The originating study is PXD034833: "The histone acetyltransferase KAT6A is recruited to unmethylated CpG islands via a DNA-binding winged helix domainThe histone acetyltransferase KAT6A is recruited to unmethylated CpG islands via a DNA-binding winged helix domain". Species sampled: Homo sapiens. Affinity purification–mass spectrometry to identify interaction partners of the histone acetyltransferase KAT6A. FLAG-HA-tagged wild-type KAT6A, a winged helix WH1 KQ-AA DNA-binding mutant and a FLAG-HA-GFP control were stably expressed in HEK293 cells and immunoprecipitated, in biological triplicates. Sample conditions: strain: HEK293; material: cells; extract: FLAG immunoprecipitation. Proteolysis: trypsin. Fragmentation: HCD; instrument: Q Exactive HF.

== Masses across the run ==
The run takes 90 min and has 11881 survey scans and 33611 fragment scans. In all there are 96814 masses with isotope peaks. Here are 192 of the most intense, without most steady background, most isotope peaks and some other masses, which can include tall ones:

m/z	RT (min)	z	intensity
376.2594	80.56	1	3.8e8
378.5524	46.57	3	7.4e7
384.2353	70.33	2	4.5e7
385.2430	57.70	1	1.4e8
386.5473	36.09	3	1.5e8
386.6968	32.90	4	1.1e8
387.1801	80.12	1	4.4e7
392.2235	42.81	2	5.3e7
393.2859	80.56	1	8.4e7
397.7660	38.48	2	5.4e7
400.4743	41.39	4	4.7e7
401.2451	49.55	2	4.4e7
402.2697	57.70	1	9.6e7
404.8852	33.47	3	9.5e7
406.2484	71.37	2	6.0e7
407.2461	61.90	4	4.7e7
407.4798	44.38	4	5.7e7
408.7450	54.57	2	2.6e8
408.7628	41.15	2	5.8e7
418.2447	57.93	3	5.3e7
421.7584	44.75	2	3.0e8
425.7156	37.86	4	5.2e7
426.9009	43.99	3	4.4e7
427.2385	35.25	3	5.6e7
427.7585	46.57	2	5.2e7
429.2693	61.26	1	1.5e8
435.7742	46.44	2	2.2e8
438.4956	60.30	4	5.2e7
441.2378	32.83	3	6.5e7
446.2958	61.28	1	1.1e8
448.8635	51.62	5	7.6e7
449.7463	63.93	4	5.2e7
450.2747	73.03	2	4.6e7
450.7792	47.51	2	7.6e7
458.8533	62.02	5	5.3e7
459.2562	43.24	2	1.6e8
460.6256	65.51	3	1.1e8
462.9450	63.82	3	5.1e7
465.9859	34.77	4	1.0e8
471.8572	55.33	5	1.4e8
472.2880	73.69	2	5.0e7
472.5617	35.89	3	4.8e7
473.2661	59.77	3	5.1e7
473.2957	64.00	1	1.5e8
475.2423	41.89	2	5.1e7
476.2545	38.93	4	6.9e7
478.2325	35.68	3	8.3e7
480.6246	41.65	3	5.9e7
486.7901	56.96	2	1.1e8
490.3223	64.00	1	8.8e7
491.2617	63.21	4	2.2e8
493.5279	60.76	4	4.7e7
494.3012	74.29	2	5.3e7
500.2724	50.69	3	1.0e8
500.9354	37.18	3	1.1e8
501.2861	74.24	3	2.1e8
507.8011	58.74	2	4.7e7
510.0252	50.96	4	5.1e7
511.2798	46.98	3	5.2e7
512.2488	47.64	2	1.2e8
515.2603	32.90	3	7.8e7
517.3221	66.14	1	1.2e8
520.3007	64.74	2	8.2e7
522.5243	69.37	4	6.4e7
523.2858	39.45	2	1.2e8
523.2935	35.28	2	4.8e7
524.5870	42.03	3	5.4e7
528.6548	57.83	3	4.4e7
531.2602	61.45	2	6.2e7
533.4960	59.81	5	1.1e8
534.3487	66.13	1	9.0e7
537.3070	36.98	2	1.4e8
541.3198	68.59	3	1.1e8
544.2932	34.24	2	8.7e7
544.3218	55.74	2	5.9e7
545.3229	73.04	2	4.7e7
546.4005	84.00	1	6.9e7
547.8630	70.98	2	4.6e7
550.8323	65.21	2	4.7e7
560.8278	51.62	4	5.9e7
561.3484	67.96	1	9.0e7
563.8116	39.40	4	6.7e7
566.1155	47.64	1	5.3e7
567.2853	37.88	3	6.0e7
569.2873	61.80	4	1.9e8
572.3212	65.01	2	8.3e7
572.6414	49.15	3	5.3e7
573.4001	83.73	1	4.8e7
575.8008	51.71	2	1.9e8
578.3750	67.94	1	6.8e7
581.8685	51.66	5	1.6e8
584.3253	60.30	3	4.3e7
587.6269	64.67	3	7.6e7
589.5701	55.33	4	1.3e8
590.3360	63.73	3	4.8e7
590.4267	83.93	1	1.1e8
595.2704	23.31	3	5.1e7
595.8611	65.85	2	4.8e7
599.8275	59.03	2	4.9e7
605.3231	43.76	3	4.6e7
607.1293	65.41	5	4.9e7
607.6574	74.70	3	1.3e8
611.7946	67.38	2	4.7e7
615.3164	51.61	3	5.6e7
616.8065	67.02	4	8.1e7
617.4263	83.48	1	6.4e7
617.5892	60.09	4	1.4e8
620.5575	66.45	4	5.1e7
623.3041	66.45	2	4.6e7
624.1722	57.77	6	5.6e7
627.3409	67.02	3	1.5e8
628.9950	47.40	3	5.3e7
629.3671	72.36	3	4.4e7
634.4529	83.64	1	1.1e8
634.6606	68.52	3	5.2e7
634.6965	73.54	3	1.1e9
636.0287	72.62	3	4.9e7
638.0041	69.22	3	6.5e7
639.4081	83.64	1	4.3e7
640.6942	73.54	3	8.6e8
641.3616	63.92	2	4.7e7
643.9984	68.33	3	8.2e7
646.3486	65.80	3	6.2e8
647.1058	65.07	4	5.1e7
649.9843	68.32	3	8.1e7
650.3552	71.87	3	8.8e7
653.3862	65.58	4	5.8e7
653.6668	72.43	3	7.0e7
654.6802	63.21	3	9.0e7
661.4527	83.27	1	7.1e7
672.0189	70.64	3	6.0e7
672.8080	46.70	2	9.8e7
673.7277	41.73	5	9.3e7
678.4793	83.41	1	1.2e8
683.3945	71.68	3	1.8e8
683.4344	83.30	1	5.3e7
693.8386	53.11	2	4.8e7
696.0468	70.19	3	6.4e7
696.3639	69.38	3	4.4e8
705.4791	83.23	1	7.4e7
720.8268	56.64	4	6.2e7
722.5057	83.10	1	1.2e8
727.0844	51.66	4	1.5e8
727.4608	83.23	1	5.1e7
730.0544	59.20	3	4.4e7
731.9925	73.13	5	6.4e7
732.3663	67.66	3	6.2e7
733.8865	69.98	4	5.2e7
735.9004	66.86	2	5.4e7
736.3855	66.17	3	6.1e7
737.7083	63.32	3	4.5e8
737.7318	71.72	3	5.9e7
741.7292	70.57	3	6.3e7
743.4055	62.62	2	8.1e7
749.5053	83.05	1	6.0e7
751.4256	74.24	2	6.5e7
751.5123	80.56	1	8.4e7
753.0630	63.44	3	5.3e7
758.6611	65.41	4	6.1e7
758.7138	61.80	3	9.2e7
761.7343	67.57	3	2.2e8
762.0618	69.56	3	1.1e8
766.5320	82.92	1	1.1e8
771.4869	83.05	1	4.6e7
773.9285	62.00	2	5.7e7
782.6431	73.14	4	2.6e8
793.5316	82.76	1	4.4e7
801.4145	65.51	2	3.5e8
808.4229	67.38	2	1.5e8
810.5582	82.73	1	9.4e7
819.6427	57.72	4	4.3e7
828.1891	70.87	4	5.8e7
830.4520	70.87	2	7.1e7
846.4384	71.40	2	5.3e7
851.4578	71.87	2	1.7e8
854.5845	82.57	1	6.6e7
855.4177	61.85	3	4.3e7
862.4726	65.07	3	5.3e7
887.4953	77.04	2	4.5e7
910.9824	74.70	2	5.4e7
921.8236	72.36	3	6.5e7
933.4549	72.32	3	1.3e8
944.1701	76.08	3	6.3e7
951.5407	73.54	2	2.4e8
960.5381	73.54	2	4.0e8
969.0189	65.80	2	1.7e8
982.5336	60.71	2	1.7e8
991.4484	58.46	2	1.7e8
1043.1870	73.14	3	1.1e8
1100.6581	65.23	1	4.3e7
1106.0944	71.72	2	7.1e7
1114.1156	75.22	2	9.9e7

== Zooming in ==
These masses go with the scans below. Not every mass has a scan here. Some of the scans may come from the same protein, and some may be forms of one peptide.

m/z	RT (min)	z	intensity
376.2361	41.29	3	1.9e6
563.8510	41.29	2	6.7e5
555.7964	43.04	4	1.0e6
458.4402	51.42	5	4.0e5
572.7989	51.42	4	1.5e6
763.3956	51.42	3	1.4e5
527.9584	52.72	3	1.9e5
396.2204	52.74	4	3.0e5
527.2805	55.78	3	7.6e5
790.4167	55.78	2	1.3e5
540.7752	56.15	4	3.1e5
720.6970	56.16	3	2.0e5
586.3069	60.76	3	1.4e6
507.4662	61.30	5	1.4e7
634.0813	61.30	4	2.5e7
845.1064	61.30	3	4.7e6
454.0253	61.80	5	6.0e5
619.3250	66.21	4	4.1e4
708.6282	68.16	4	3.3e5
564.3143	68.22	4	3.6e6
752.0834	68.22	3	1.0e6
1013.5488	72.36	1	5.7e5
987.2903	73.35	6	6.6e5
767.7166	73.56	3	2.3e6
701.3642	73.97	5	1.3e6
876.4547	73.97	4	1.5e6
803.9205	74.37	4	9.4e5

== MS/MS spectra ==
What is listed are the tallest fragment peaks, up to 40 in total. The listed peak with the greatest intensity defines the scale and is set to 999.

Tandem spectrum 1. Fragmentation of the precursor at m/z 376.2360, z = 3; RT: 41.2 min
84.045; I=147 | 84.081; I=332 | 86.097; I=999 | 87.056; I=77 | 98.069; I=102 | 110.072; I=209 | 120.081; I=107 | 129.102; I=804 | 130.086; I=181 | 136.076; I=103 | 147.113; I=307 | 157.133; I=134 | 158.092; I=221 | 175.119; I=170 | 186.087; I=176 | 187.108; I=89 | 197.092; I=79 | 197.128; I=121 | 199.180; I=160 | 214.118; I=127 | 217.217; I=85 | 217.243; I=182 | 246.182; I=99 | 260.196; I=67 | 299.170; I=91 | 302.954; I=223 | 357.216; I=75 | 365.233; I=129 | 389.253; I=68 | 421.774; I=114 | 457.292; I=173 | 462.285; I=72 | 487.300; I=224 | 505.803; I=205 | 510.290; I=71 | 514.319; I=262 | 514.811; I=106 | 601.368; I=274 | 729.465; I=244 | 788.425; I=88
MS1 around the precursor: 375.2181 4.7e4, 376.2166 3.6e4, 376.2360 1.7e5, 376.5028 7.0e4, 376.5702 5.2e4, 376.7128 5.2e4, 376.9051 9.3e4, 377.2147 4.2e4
Explained peaks: 147.113: y1 +K | 246.182: y2 +V | 601.368: y5 +NLQ | 729.465: y6 +K | 365.233: y6++ | 421.774: y7++ +L | 457.292: y8++ +A | 514.319: y9++ +N | 214.118: b2 +VN | 129.102: y1-H2O | 130.086: y1-NH3 | 357.216: y3-NH3 | 505.803: y9-NH3++ | 197.092: b2-NH3 | 158.092: int(NA-CO) | 186.087: int(NA) | 299.170: int(NAL) | 84.045: imm(Q-NH3) | 84.081: imm(K-NH3) | 86.097: imm(L/I) | 87.056: imm(N)
Call: VNALKNLQVK (99%)
From: Nucleosome assembly protein 1-like 1 (NAP1L1, P55209)

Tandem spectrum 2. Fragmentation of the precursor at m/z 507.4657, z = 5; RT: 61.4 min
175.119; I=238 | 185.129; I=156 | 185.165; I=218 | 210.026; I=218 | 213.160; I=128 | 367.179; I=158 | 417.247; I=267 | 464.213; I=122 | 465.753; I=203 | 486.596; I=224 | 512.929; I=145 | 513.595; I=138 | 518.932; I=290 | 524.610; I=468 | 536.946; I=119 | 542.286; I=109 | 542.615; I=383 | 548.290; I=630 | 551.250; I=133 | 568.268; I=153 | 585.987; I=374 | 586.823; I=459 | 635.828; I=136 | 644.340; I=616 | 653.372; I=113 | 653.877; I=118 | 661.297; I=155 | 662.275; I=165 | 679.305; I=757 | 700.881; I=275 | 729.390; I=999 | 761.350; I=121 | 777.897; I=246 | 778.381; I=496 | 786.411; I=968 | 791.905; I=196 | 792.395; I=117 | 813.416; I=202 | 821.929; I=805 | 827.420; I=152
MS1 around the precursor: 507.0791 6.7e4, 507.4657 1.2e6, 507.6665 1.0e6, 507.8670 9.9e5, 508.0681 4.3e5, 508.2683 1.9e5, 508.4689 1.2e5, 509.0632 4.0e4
Explained peaks: 175.119: y1 +R | 417.247: y3 +LE | 465.753: y7++ | 586.823: y9++ +NK | 644.340: y10++ +D | 700.881: y11++ +L | 729.390: y12++ +G | 486.596: y12+++ | 786.411: y13++ +N | 524.610: y13+++ | 821.929: y14++ +A | 548.290: y14+++ | 585.987: y15+++ +L | 464.213: b4 | 551.250: b5 +S | 679.305: b6 +Q | 778.381: b7 +V | 635.828: y10-NH3++ | 777.897: y13-NH3++ | 813.416: y14-NH3++ | 661.297: b6-H2O | 662.275: b6-NH3 | 761.350: b7-NH3 | 185.129: int(LA) | 185.165: int(VL-CO) | 213.160: int(VL)
Call: DGKYSQVLANGLDNKLREDLER (99%)
From: Small ribosomal subunit protein uS13 (RPS18, P62269)

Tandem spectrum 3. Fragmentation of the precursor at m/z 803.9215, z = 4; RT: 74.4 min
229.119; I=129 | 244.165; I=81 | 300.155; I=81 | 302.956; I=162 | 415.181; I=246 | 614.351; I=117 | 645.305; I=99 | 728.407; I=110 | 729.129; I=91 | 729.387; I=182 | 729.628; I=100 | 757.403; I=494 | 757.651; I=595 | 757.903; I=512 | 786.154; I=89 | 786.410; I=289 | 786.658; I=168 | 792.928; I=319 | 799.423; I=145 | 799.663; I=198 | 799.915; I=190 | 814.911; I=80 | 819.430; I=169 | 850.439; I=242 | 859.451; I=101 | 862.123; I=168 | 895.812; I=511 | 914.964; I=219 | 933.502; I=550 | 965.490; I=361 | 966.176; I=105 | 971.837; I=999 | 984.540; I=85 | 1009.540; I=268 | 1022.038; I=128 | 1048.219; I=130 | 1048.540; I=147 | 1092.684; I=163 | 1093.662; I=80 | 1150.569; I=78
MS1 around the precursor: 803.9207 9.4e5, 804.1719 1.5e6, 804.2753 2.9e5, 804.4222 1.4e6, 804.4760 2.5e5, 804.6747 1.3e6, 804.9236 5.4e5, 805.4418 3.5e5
Explained peaks: 645.305: y5 | 859.451: y7 +TI | 614.351: y10++ +RVI | 728.407: y12++ +VE | 792.928: y13++ +E | 850.439: y14++ +D | 914.964: y15++ +E | 965.490: y16++ +T | 1022.038: y17++ +L | 1150.569: y20++ +AGE | 819.430: y21+++ +R | 862.123: y22+++ +K | 895.812: y23+++ +T | 933.502: y24+++ +L | 971.837: y25+++ +D | 729.129: y25++++ | 1009.540: y26+++ +I | 300.155: b3 +ADI | 415.181: b4 +D | 757.403: b7 +LTK | 984.540: b9 +RA | 814.911: b15++ | 799.423: precursor-H2O++++ | 799.663: precursor-NH3++++ | 229.119: int(DI) | 799.915: precursor-NH3++++ M+1
Call: ADIDLTKRAGELTEDEVERVITIMQNPR (99%)
From: Small ribosomal subunit protein uS13 (RPS18, P62269)

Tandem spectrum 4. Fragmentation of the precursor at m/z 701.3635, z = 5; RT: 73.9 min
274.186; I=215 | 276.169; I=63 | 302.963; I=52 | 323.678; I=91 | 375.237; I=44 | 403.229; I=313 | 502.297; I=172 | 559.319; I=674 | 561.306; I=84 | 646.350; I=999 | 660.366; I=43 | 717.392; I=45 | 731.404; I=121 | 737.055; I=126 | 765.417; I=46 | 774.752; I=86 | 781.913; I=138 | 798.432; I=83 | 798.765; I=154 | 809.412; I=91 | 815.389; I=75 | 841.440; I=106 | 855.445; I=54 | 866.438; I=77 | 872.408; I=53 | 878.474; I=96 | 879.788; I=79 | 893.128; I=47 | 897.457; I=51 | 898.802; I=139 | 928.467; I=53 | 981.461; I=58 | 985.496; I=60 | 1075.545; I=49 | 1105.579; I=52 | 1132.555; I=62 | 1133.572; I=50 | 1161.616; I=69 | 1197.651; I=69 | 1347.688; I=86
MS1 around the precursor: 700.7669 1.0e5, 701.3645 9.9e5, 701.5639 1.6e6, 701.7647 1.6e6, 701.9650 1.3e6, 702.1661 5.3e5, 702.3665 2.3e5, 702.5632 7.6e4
Explained peaks: 274.186: y2 +VR | 403.229: y3 +E | 502.297: y4 +V | 559.319: y5 +G | 646.350: y6 +S | 323.678: y6++ | 809.412: y7 +Y | 866.438: y8 +G | 981.461: y9 +D | 897.457: y16++ | 276.169: b2 +KF | 375.237: b3 +V | 561.306: b5 +AD | 731.404: b7 +GI | 878.474: b8 +F | 660.366: b12++ | 717.392: b13++ +N | 781.913: b14++ +E | 855.445: b15++ +F | 737.055: b19+++ | 1161.616: b20++ +L | 774.752: b20+++ | 798.432: b21+++ +A | 841.440: b22+++ +E | 879.788: b23+++ +D | 1347.688: b24++ +G | 898.802: b24+++ | 798.765: b21+++ M+1
Call: KFVADGIFKAELNEFLTRELAEDGYSGVEVR (99%)
From: Small ribosomal subunit protein uS3 (RPS3, P23396)

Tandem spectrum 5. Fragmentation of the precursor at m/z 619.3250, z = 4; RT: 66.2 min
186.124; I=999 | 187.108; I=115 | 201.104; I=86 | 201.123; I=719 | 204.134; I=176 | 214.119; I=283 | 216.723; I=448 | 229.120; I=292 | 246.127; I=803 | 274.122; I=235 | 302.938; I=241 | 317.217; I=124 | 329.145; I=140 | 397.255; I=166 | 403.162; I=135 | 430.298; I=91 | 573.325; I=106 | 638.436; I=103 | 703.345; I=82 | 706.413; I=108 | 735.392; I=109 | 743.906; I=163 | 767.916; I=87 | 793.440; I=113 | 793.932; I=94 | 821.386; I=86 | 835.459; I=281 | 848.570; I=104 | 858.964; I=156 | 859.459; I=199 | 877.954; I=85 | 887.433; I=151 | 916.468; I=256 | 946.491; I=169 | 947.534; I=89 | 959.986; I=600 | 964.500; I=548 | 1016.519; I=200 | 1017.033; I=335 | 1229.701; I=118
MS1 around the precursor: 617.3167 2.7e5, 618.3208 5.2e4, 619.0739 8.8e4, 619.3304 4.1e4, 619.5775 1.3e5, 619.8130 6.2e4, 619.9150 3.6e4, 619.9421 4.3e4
Explained peaks: 397.255: y3 +HLK | 638.436: y5 +LK | 848.570: y7 +PI | 1229.701: y10 +HDE | 743.906: y12++ +QE | 793.440: y13++ +V | 858.964: y14++ +M | 916.468: y15++ +D | 959.986: y16++ +S | 1016.519: y17++ +L | 214.119: b2 +NV | 329.145: b3 +D | 735.392: y12-NH3++ | 186.124: a2 | 859.459: y14++ M+1
Call: NVDLLSDMVQEHDEPILKHLK as its M+1 isotope (99%)
From: Nucleosome assembly protein 1-like 1 (NAP1L1, P55209)

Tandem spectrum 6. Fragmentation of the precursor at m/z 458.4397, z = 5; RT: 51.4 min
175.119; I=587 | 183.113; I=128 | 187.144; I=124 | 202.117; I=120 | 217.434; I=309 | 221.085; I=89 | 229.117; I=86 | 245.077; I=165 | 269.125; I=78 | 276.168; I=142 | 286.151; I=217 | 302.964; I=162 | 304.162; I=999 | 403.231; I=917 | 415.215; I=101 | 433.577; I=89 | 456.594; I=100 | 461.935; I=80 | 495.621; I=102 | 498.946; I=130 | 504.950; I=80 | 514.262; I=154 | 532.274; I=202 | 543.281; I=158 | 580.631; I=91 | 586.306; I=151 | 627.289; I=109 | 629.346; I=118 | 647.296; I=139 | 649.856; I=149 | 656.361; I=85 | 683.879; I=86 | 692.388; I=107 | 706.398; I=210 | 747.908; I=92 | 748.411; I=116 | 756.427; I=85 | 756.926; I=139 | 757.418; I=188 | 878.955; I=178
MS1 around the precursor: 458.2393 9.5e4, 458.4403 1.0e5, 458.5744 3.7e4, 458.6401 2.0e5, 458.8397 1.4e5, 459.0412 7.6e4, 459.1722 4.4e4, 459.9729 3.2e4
Explained peaks: 175.119: y1 +R | 304.162: y2 +E | 403.231: y3 +V | 202.117: y3++ | 532.274: y4 +E | 647.296: y5 +D | 543.281: b5 | 656.361: b6 +L | 757.418: b7 +T | 649.856: b12++ | 433.577: b12+++ | 706.398: b13++ +L | 756.926: b14++ +T | 504.950: b14+++ | 878.955: b16++ +ED | 586.306: b16+++ | 286.151: y2-H2O | 514.262: y4-H2O | 183.113: b2-NH3 | 747.908: b14-H2O++ | 748.411: b14-NH3++ | 229.117: int(DI) | 245.077: int(ED)
Call: KADIDLTKRAGELTEDEVER (99%)
From: Small ribosomal subunit protein uS13 (RPS18, P62269)

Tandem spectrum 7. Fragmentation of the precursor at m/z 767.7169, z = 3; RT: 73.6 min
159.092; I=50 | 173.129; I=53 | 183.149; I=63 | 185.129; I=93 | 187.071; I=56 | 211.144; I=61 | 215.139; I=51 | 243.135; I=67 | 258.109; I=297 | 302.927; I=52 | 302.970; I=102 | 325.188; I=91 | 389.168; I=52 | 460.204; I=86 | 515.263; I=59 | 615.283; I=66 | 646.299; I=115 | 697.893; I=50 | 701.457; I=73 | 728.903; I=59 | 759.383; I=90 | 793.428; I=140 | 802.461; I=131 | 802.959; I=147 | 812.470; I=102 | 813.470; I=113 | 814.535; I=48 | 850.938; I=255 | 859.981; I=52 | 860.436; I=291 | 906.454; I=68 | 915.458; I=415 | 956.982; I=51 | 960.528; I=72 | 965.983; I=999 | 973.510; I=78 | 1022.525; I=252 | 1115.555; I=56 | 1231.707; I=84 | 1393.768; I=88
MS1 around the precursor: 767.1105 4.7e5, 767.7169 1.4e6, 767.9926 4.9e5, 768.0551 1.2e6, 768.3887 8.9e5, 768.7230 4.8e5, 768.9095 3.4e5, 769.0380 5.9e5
Explained peaks: 515.263: y4 | 646.299: y5 +M | 759.383: y6 +I | 860.436: y7 +T | 973.510: y8 +I | 728.903: y12++ | 793.428: y13++ +E | 850.938: y14++ +D | 915.458: y15++ +E | 965.983: y16++ +T | 1022.525: y17++ +L | 1115.555: y19++ +GE | 258.109: b3 +AGE | 615.283: b11++ | 906.454: y15-H2O++ | 956.982: y16-H2O++ | 187.071: int(GE) | 215.139: int(LT) | 243.135: int(EL)
Call: AGELTEDEVERVITIMQ(deam)NPR (70%); else AGELTEDEVERVITIMQN(deam)PR (25%)
Too few site-determining ions to place the modification firmly.
From: Small ribosomal subunit protein uS13 (RPS18, P62269)

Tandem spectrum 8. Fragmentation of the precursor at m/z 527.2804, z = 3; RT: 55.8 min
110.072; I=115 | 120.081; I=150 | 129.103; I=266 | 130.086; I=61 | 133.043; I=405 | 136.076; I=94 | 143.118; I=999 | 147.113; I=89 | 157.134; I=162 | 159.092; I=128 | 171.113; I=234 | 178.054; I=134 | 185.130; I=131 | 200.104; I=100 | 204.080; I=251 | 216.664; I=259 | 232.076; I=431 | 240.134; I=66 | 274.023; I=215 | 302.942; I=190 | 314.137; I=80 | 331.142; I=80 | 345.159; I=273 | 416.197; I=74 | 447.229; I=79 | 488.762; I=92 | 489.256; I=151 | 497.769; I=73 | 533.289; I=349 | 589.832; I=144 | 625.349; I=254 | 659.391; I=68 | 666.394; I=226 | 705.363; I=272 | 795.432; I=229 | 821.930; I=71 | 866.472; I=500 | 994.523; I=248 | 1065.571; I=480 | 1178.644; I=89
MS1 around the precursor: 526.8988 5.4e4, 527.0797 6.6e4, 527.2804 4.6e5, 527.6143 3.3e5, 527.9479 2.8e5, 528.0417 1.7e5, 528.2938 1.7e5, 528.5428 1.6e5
Explained peaks: 147.113: y1 +K | 666.394: y5 | 795.432: y6 +E | 866.472: y7 +A | 994.523: y8 +Q | 497.769: y8++ | 1065.571: y9 +A | 533.289: y9++ | 1178.644: y10 +I | 589.832: y10++ | 625.349: y11++ +A | 705.363: y12++ +C(cam) | 171.113: b2 +GL | 331.142: b3 +C(cam) | 129.103: y1-H2O | 130.086: y1-NH3 | 488.762: y8-H2O++ | 489.256: y8-NH3++ | 143.118: a2 | 157.134: int(AI-CO) | 185.130: int(AI) | 200.104: int(AQ) | 204.080: int(C(cam)A-CO) | 232.076: int(C(cam)A) | 345.159: int(LC(cam)A) | 416.197: int(C(cam)AIA) | 133.043: imm(C(cam)) | 136.076: imm(Y)
Call: GLC(cam)AIAQAESLRYK (99%)
From: Small ribosomal subunit protein uS3 (RPS3, P23396)

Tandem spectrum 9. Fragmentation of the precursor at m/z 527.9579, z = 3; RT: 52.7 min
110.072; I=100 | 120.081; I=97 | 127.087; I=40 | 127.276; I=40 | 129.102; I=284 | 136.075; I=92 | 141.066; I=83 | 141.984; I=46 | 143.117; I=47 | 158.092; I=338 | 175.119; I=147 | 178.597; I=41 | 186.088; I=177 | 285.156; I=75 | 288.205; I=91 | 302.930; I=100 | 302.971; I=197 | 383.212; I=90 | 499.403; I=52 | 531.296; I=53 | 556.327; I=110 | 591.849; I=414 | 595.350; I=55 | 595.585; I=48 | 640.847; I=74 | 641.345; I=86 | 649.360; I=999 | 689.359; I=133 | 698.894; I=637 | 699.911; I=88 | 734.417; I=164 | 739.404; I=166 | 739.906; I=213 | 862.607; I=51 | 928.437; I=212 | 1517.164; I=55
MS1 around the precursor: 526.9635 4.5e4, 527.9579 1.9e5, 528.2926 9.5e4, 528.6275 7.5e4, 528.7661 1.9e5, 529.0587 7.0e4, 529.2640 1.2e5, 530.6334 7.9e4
Explained peaks: 175.119: y1 +R | 383.212: y3 +HA | 556.327: y9++ | 591.849: y10++ +A | 649.360: y11++ +D | 698.894: y12++ +V | 734.417: y13++ +A | 186.088: b2 +NA | 285.156: b3 +V | 640.847: y11-NH3++ | 158.092: a2 | 110.072: imm(H) | 120.081: imm(F) | 641.345: y11-NH3++ M+1
Call: NAVDAFRVNVIHAR (99%)
From: AP-2 complex subunit mu (AP2M1, Q96CW1)

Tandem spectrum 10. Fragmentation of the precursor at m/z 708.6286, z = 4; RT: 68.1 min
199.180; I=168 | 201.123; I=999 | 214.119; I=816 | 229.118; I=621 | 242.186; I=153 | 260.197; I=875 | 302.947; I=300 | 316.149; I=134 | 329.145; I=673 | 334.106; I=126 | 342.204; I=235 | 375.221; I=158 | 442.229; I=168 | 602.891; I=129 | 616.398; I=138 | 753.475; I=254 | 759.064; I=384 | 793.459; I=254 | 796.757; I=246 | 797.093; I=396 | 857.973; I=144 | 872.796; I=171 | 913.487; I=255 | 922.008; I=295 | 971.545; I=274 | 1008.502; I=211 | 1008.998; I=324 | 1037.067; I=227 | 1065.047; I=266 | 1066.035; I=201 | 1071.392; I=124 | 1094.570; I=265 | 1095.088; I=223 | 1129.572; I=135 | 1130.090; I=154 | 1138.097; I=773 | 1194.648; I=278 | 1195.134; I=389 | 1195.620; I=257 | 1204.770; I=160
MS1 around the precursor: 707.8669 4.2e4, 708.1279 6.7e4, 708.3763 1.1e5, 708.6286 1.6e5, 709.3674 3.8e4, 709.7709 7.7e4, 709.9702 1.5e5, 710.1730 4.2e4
Explained peaks: 260.197: y2 +IK | 375.221: y3 +D | 616.398: y5 +LK | 753.475: y6 +H | 1204.770: y10 | 602.891: y10++ | 793.459: y13++ +HDE | 857.973: y14++ +E | 922.008: y15++ +Q | 971.545: y16++ +V | 1037.067: y17++ +M | 1094.570: y18++ +D | 1138.097: y19++ +S | 759.064: y19+++ | 1194.648: y20++ +L | 796.757: y20+++ | 872.796: y22+++ +DL | 214.119: b2 +NV | 329.145: b3 +D | 442.229: b4 +L | 242.186: y2-H2O | 913.487: y15-NH3++ | 1129.572: y19-NH3++ | 201.123: int(LS) | 229.118: int(DL) | 316.149: int(LSD) | 334.106: int(SDM) | 342.204: int(DLL) | 797.093: y20+++ M+1
Call: NVDLLSDMVQEHDEPILKHLKDIK as its M+2 isotope (99%)
From: Nucleosome assembly protein 1-like 1 (NAP1L1, P55209)

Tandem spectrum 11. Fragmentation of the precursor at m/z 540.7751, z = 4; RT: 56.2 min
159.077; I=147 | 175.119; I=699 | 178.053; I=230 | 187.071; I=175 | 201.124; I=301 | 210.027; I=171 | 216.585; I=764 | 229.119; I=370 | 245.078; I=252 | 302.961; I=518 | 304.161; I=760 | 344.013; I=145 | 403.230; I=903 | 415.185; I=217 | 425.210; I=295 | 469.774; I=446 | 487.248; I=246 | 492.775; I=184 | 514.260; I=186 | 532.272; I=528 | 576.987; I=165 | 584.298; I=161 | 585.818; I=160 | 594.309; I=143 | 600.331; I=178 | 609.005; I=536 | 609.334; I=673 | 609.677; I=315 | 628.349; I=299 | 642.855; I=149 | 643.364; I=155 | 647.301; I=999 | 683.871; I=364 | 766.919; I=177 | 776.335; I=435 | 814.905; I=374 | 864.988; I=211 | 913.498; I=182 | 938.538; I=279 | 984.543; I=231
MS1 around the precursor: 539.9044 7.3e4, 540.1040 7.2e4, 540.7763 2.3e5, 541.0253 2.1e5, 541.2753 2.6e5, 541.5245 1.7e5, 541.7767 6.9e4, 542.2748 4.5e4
Compared with scan 6, the neutral mass is about 128.09 Da lighter. The peaks in common include that scan's y1, y2, y3, y4 and y5. Shifted by that mass, divided by the ion's charge: that scan's b5 to 415.185 (b4 here), b12++ to 585.818 (b11++ here), b16++ to 814.905 (b15++ here).
Explained peaks: 175.119: y1 +R | 304.161: y2 +E | 403.230: y3 +V | 532.272: y4 +E | 647.301: y5 +D | 776.335: y6 +E | 187.071: b2 +AD | 415.185: b4 +ID | 913.498: b8 | 984.543: b9 +A | 492.775: b9++ | 585.818: b11++ +GE | 814.905: b15++ | 514.260: y4-H2O | 683.871: b13-H2O++ | 159.077: a2 | 201.124: int(DI-CO) | 229.119: int(DI) | 245.078: int(ED)
Call: ADIDLTKRAGELTEDEVER (99%)
From: Small ribosomal subunit protein uS13 (RPS18, P62269)

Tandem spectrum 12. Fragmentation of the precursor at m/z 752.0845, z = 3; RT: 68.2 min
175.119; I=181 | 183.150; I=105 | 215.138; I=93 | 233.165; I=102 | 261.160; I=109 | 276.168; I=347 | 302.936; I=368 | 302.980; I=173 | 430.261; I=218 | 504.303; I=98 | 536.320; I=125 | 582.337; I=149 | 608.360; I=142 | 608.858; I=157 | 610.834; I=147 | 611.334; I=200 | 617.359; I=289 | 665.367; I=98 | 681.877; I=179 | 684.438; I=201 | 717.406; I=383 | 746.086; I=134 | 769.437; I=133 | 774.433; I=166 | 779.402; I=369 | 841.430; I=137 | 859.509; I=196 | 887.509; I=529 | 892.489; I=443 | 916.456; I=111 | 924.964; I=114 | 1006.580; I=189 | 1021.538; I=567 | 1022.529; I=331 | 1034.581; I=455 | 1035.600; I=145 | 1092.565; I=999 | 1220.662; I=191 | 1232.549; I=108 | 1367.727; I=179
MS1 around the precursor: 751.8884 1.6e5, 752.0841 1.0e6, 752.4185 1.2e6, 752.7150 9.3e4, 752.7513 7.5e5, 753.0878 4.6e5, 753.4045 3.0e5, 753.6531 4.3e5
Explained peaks: 175.119: y1 +R | 276.168: y2 +T | 536.320: y4 +FL | 665.367: y5 +E | 779.402: y6 +N | 892.489: y7 +L | 1021.538: y8 +E | 1092.565: y9 +A | 1220.662: y10 +K | 610.834: y10++ | 1367.727: y11 +F | 769.437: y13++ +GI | 717.406: b6 | 774.433: b7 +G | 887.509: b8 +I | 1034.581: b9 +F | 617.359: b11++ +KA | 681.877: b12++ +E | 608.360: b11-H2O++ | 1006.580: a9 | 746.086: precursor-H2O+++ | 215.138: int(LT) | 233.165: int(IF-CO) | 261.160: int(IF) | 608.858: b11-H2O++ M+1 | 611.334: y10++ M+1
Call: RKFVADGIFKAELNEFLTR (99%)
From: Small ribosomal subunit protein uS3 (RPS3, P23396)

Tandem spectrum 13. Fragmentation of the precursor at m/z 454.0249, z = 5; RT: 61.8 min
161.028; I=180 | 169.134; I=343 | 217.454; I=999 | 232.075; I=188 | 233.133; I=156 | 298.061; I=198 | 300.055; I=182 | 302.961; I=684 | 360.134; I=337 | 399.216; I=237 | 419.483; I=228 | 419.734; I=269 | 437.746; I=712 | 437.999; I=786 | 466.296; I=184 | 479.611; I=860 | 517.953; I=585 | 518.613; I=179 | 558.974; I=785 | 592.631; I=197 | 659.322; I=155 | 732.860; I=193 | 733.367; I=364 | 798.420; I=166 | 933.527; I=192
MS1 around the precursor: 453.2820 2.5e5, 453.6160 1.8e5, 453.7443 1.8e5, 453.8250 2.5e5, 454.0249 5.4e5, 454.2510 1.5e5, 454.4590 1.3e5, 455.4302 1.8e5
Explained peaks: 399.216: y6++ | 659.322: y10++ | 732.860: y11++ +F | 232.075: b2 +C(cam)A | 360.134: b3 +Q | 733.367: y11++ M+1
Call: C(cam)AQIEAKFYEEVHDLERK as its M+1 isotope (90%)
From: Nucleosome assembly protein 1-like 1 (NAP1L1, P55209)

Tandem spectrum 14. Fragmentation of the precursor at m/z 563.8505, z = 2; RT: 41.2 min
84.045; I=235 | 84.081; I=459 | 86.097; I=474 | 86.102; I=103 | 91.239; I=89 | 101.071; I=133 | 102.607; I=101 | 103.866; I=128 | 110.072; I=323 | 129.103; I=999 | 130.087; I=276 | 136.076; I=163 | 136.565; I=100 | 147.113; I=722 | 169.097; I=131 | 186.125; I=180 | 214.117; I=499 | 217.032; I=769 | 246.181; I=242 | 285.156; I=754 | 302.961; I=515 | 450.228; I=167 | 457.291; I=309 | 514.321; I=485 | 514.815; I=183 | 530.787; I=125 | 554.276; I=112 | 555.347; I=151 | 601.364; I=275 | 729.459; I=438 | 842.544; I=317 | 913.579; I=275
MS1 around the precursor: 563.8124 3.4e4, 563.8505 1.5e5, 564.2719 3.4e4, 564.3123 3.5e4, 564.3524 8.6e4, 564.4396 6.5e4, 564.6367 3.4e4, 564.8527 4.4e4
Same neutral mass as scan 1, at another charge and at about the same time. Recurring here: that scan's b2, y1, y2, y5, y6, y8++ and y9++.
Explained peaks: 147.113: y1 +K | 246.181: y2 +V | 601.364: y5 +NLQ | 729.459: y6 +K | 842.544: y7 +L | 913.579: y8 +A | 457.291: y8++ | 514.321: y9++ +N | 214.117: b2 +VN | 285.156: b3 +A | 129.103: y1-H2O | 130.087: y1-NH3 | 186.125: a2 | 84.045: imm(Q-NH3) | 84.081: imm(K-NH3) | 86.097: imm(L/I) | 101.071: imm(Q)
Call: VNALKNLQVK (99%)
From: Nucleosome assembly protein 1-like 1 (NAP1L1, P55209)

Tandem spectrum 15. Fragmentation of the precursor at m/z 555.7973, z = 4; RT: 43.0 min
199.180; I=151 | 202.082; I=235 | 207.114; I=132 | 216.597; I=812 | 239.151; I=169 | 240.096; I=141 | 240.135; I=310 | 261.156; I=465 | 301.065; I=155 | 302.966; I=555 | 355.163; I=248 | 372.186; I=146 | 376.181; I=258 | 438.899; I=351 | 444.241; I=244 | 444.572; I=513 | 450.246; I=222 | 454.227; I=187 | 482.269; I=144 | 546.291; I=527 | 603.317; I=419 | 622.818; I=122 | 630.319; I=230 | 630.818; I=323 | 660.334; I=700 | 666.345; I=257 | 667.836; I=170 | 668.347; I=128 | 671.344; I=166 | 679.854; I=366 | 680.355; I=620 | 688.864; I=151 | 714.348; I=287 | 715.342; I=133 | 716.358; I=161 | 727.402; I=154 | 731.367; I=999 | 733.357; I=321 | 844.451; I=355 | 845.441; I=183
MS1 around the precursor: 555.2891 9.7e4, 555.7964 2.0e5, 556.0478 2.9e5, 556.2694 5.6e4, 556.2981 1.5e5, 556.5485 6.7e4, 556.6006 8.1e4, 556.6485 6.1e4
Explained peaks: 261.156: y2 +NK | 376.181: y3 +D | 546.291: y5 +GL | 660.334: y6 +N | 731.367: y7 +A | 844.451: y8 +L | 372.186: b3 +QKD | 450.246: b8++ | 688.864: b12++ | 714.348: y7-NH3 | 239.151: b2-H2O | 240.135: b2-NH3 | 355.163: b3-NH3 | 454.227: b4-NH3 | 630.319: b11-H2O++ | 630.818: b11-NH3++ | 679.854: b12-H2O++ | 680.355: b12-NH3++
Call: QKDVKDGKYSQVLANGLDNK (90%)
From: Small ribosomal subunit protein uS13 (RPS18, P62269)

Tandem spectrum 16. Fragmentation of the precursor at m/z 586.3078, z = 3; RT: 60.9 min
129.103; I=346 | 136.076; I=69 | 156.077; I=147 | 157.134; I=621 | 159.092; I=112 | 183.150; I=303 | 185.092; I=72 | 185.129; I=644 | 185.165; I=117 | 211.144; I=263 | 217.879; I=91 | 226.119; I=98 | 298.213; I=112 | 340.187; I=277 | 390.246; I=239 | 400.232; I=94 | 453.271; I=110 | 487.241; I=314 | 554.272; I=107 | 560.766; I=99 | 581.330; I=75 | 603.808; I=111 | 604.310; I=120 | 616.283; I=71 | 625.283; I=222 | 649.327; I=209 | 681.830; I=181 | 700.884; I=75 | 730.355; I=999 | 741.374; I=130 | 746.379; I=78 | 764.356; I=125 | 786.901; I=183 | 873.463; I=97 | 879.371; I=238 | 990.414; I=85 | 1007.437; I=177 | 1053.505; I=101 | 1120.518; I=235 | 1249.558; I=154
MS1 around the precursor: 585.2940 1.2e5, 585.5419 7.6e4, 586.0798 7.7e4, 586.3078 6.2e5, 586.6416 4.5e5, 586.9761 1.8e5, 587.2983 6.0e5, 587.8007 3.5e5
Explained peaks: 390.246: y3 +SRK | 649.327: y6 +GSD | 764.356: y7 +D | 879.371: y8 +D | 1007.437: y9 +Q | 1120.518: y10 +L | 560.766: y10++ | 1249.558: y11 +E | 625.283: y11++ | 681.830: y12++ +L | 730.355: y13++ +P | 487.241: y13+++ | 786.901: y14++ +L | 185.129: b2 +AL | 298.213: b3 +L | 129.103: y1-H2O | 990.414: y9-NH3 | 616.283: y11-H2O++ | 157.134: a2 | 183.150: int(LP-CO) | 211.144: int(LP) | 340.187: int(PLE) | 453.271: int(LPLE) | 581.330: int(PLELQ)
Call: ALLPLELQDDGSDSRK (99%)
From: Vacuolar protein sorting-associated protein 72 homolog (VPS72, Q15906)

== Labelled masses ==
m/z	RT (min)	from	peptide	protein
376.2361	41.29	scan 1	VNALKNLQVK	NAP1L1
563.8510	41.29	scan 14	VNALKNLQVK	NAP1L1
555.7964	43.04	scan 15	QKDVKDGKYSQVLANGLDNK	RPS18
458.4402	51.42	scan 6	KADIDLTKRAGELTEDEVER	RPS18
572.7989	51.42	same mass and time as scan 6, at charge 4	KADIDLTKRAGELTEDEVER	RPS18
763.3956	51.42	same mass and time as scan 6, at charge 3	KADIDLTKRAGELTEDEVER	RPS18
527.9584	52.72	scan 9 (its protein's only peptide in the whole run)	NAVDAFRVNVIHAR	AP2M1 (rests on one peptide)
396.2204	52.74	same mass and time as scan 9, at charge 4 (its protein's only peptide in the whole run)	NAVDAFRVNVIHAR	AP2M1 (rests on one peptide)
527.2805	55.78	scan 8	GLC(cam)AIAQAESLRYK	RPS3
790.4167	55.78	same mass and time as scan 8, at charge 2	GLC(cam)AIAQAESLRYK	RPS3
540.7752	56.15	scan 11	ADIDLTKRAGELTEDEVER	RPS18
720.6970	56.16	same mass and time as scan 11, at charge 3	ADIDLTKRAGELTEDEVER	RPS18
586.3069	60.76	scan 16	ALLPLELQDDGSDSRK	VPS72
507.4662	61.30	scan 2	DGKYSQVLANGLDNKLREDLER	RPS18
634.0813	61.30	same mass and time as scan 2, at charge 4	DGKYSQVLANGLDNKLREDLER	RPS18
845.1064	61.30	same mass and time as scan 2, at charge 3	DGKYSQVLANGLDNKLREDLER	RPS18
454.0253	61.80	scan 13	C(cam)AQIEAKFYEEVHDLERK as its M+1 isotope	NAP1L1
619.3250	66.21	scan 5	NVDLLSDMVQEHDEPILKHLK as its M+1 isotope	NAP1L1
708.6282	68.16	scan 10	NVDLLSDMVQEHDEPILKHLKDIK as its M+2 isotope	NAP1L1
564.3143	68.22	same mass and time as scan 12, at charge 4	RKFVADGIFKAELNEFLTR	RPS3
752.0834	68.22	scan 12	RKFVADGIFKAELNEFLTR	RPS3
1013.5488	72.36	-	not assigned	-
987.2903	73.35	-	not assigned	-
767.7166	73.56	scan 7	AGELTEDEVERVITIMQ(deam)NPR (site uncertain)	RPS18
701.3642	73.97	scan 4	KFVADGIFKAELNEFLTRELAEDGYSGVEVR	RPS3
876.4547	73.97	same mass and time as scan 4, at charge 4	KFVADGIFKAELNEFLTRELAEDGYSGVEVR	RPS3
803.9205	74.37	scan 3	ADIDLTKRAGELTEDEVERVITIMQNPR	RPS18

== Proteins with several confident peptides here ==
- Scans 1, 5, 10, 13 and 14: 4 peptides of Nucleosome assembly protein 1-like 1 (NAP1L1, P55209). These scans cover residues 78-105 and 177-200 of its 391 residues.
- Scans 2, 3, 6, 7, 11 and 15: 6 peptides of Small ribosomal subunit protein uS13 (RPS18, P62269). These scans cover residues 47-75 and 87-113 of its 152 residues.
- Scans 4, 8 and 12: 3 peptides of Small ribosomal subunit protein uS3 (RPS3, P23396). These scans cover residues 9-40 and 95-108 of its 243 residues.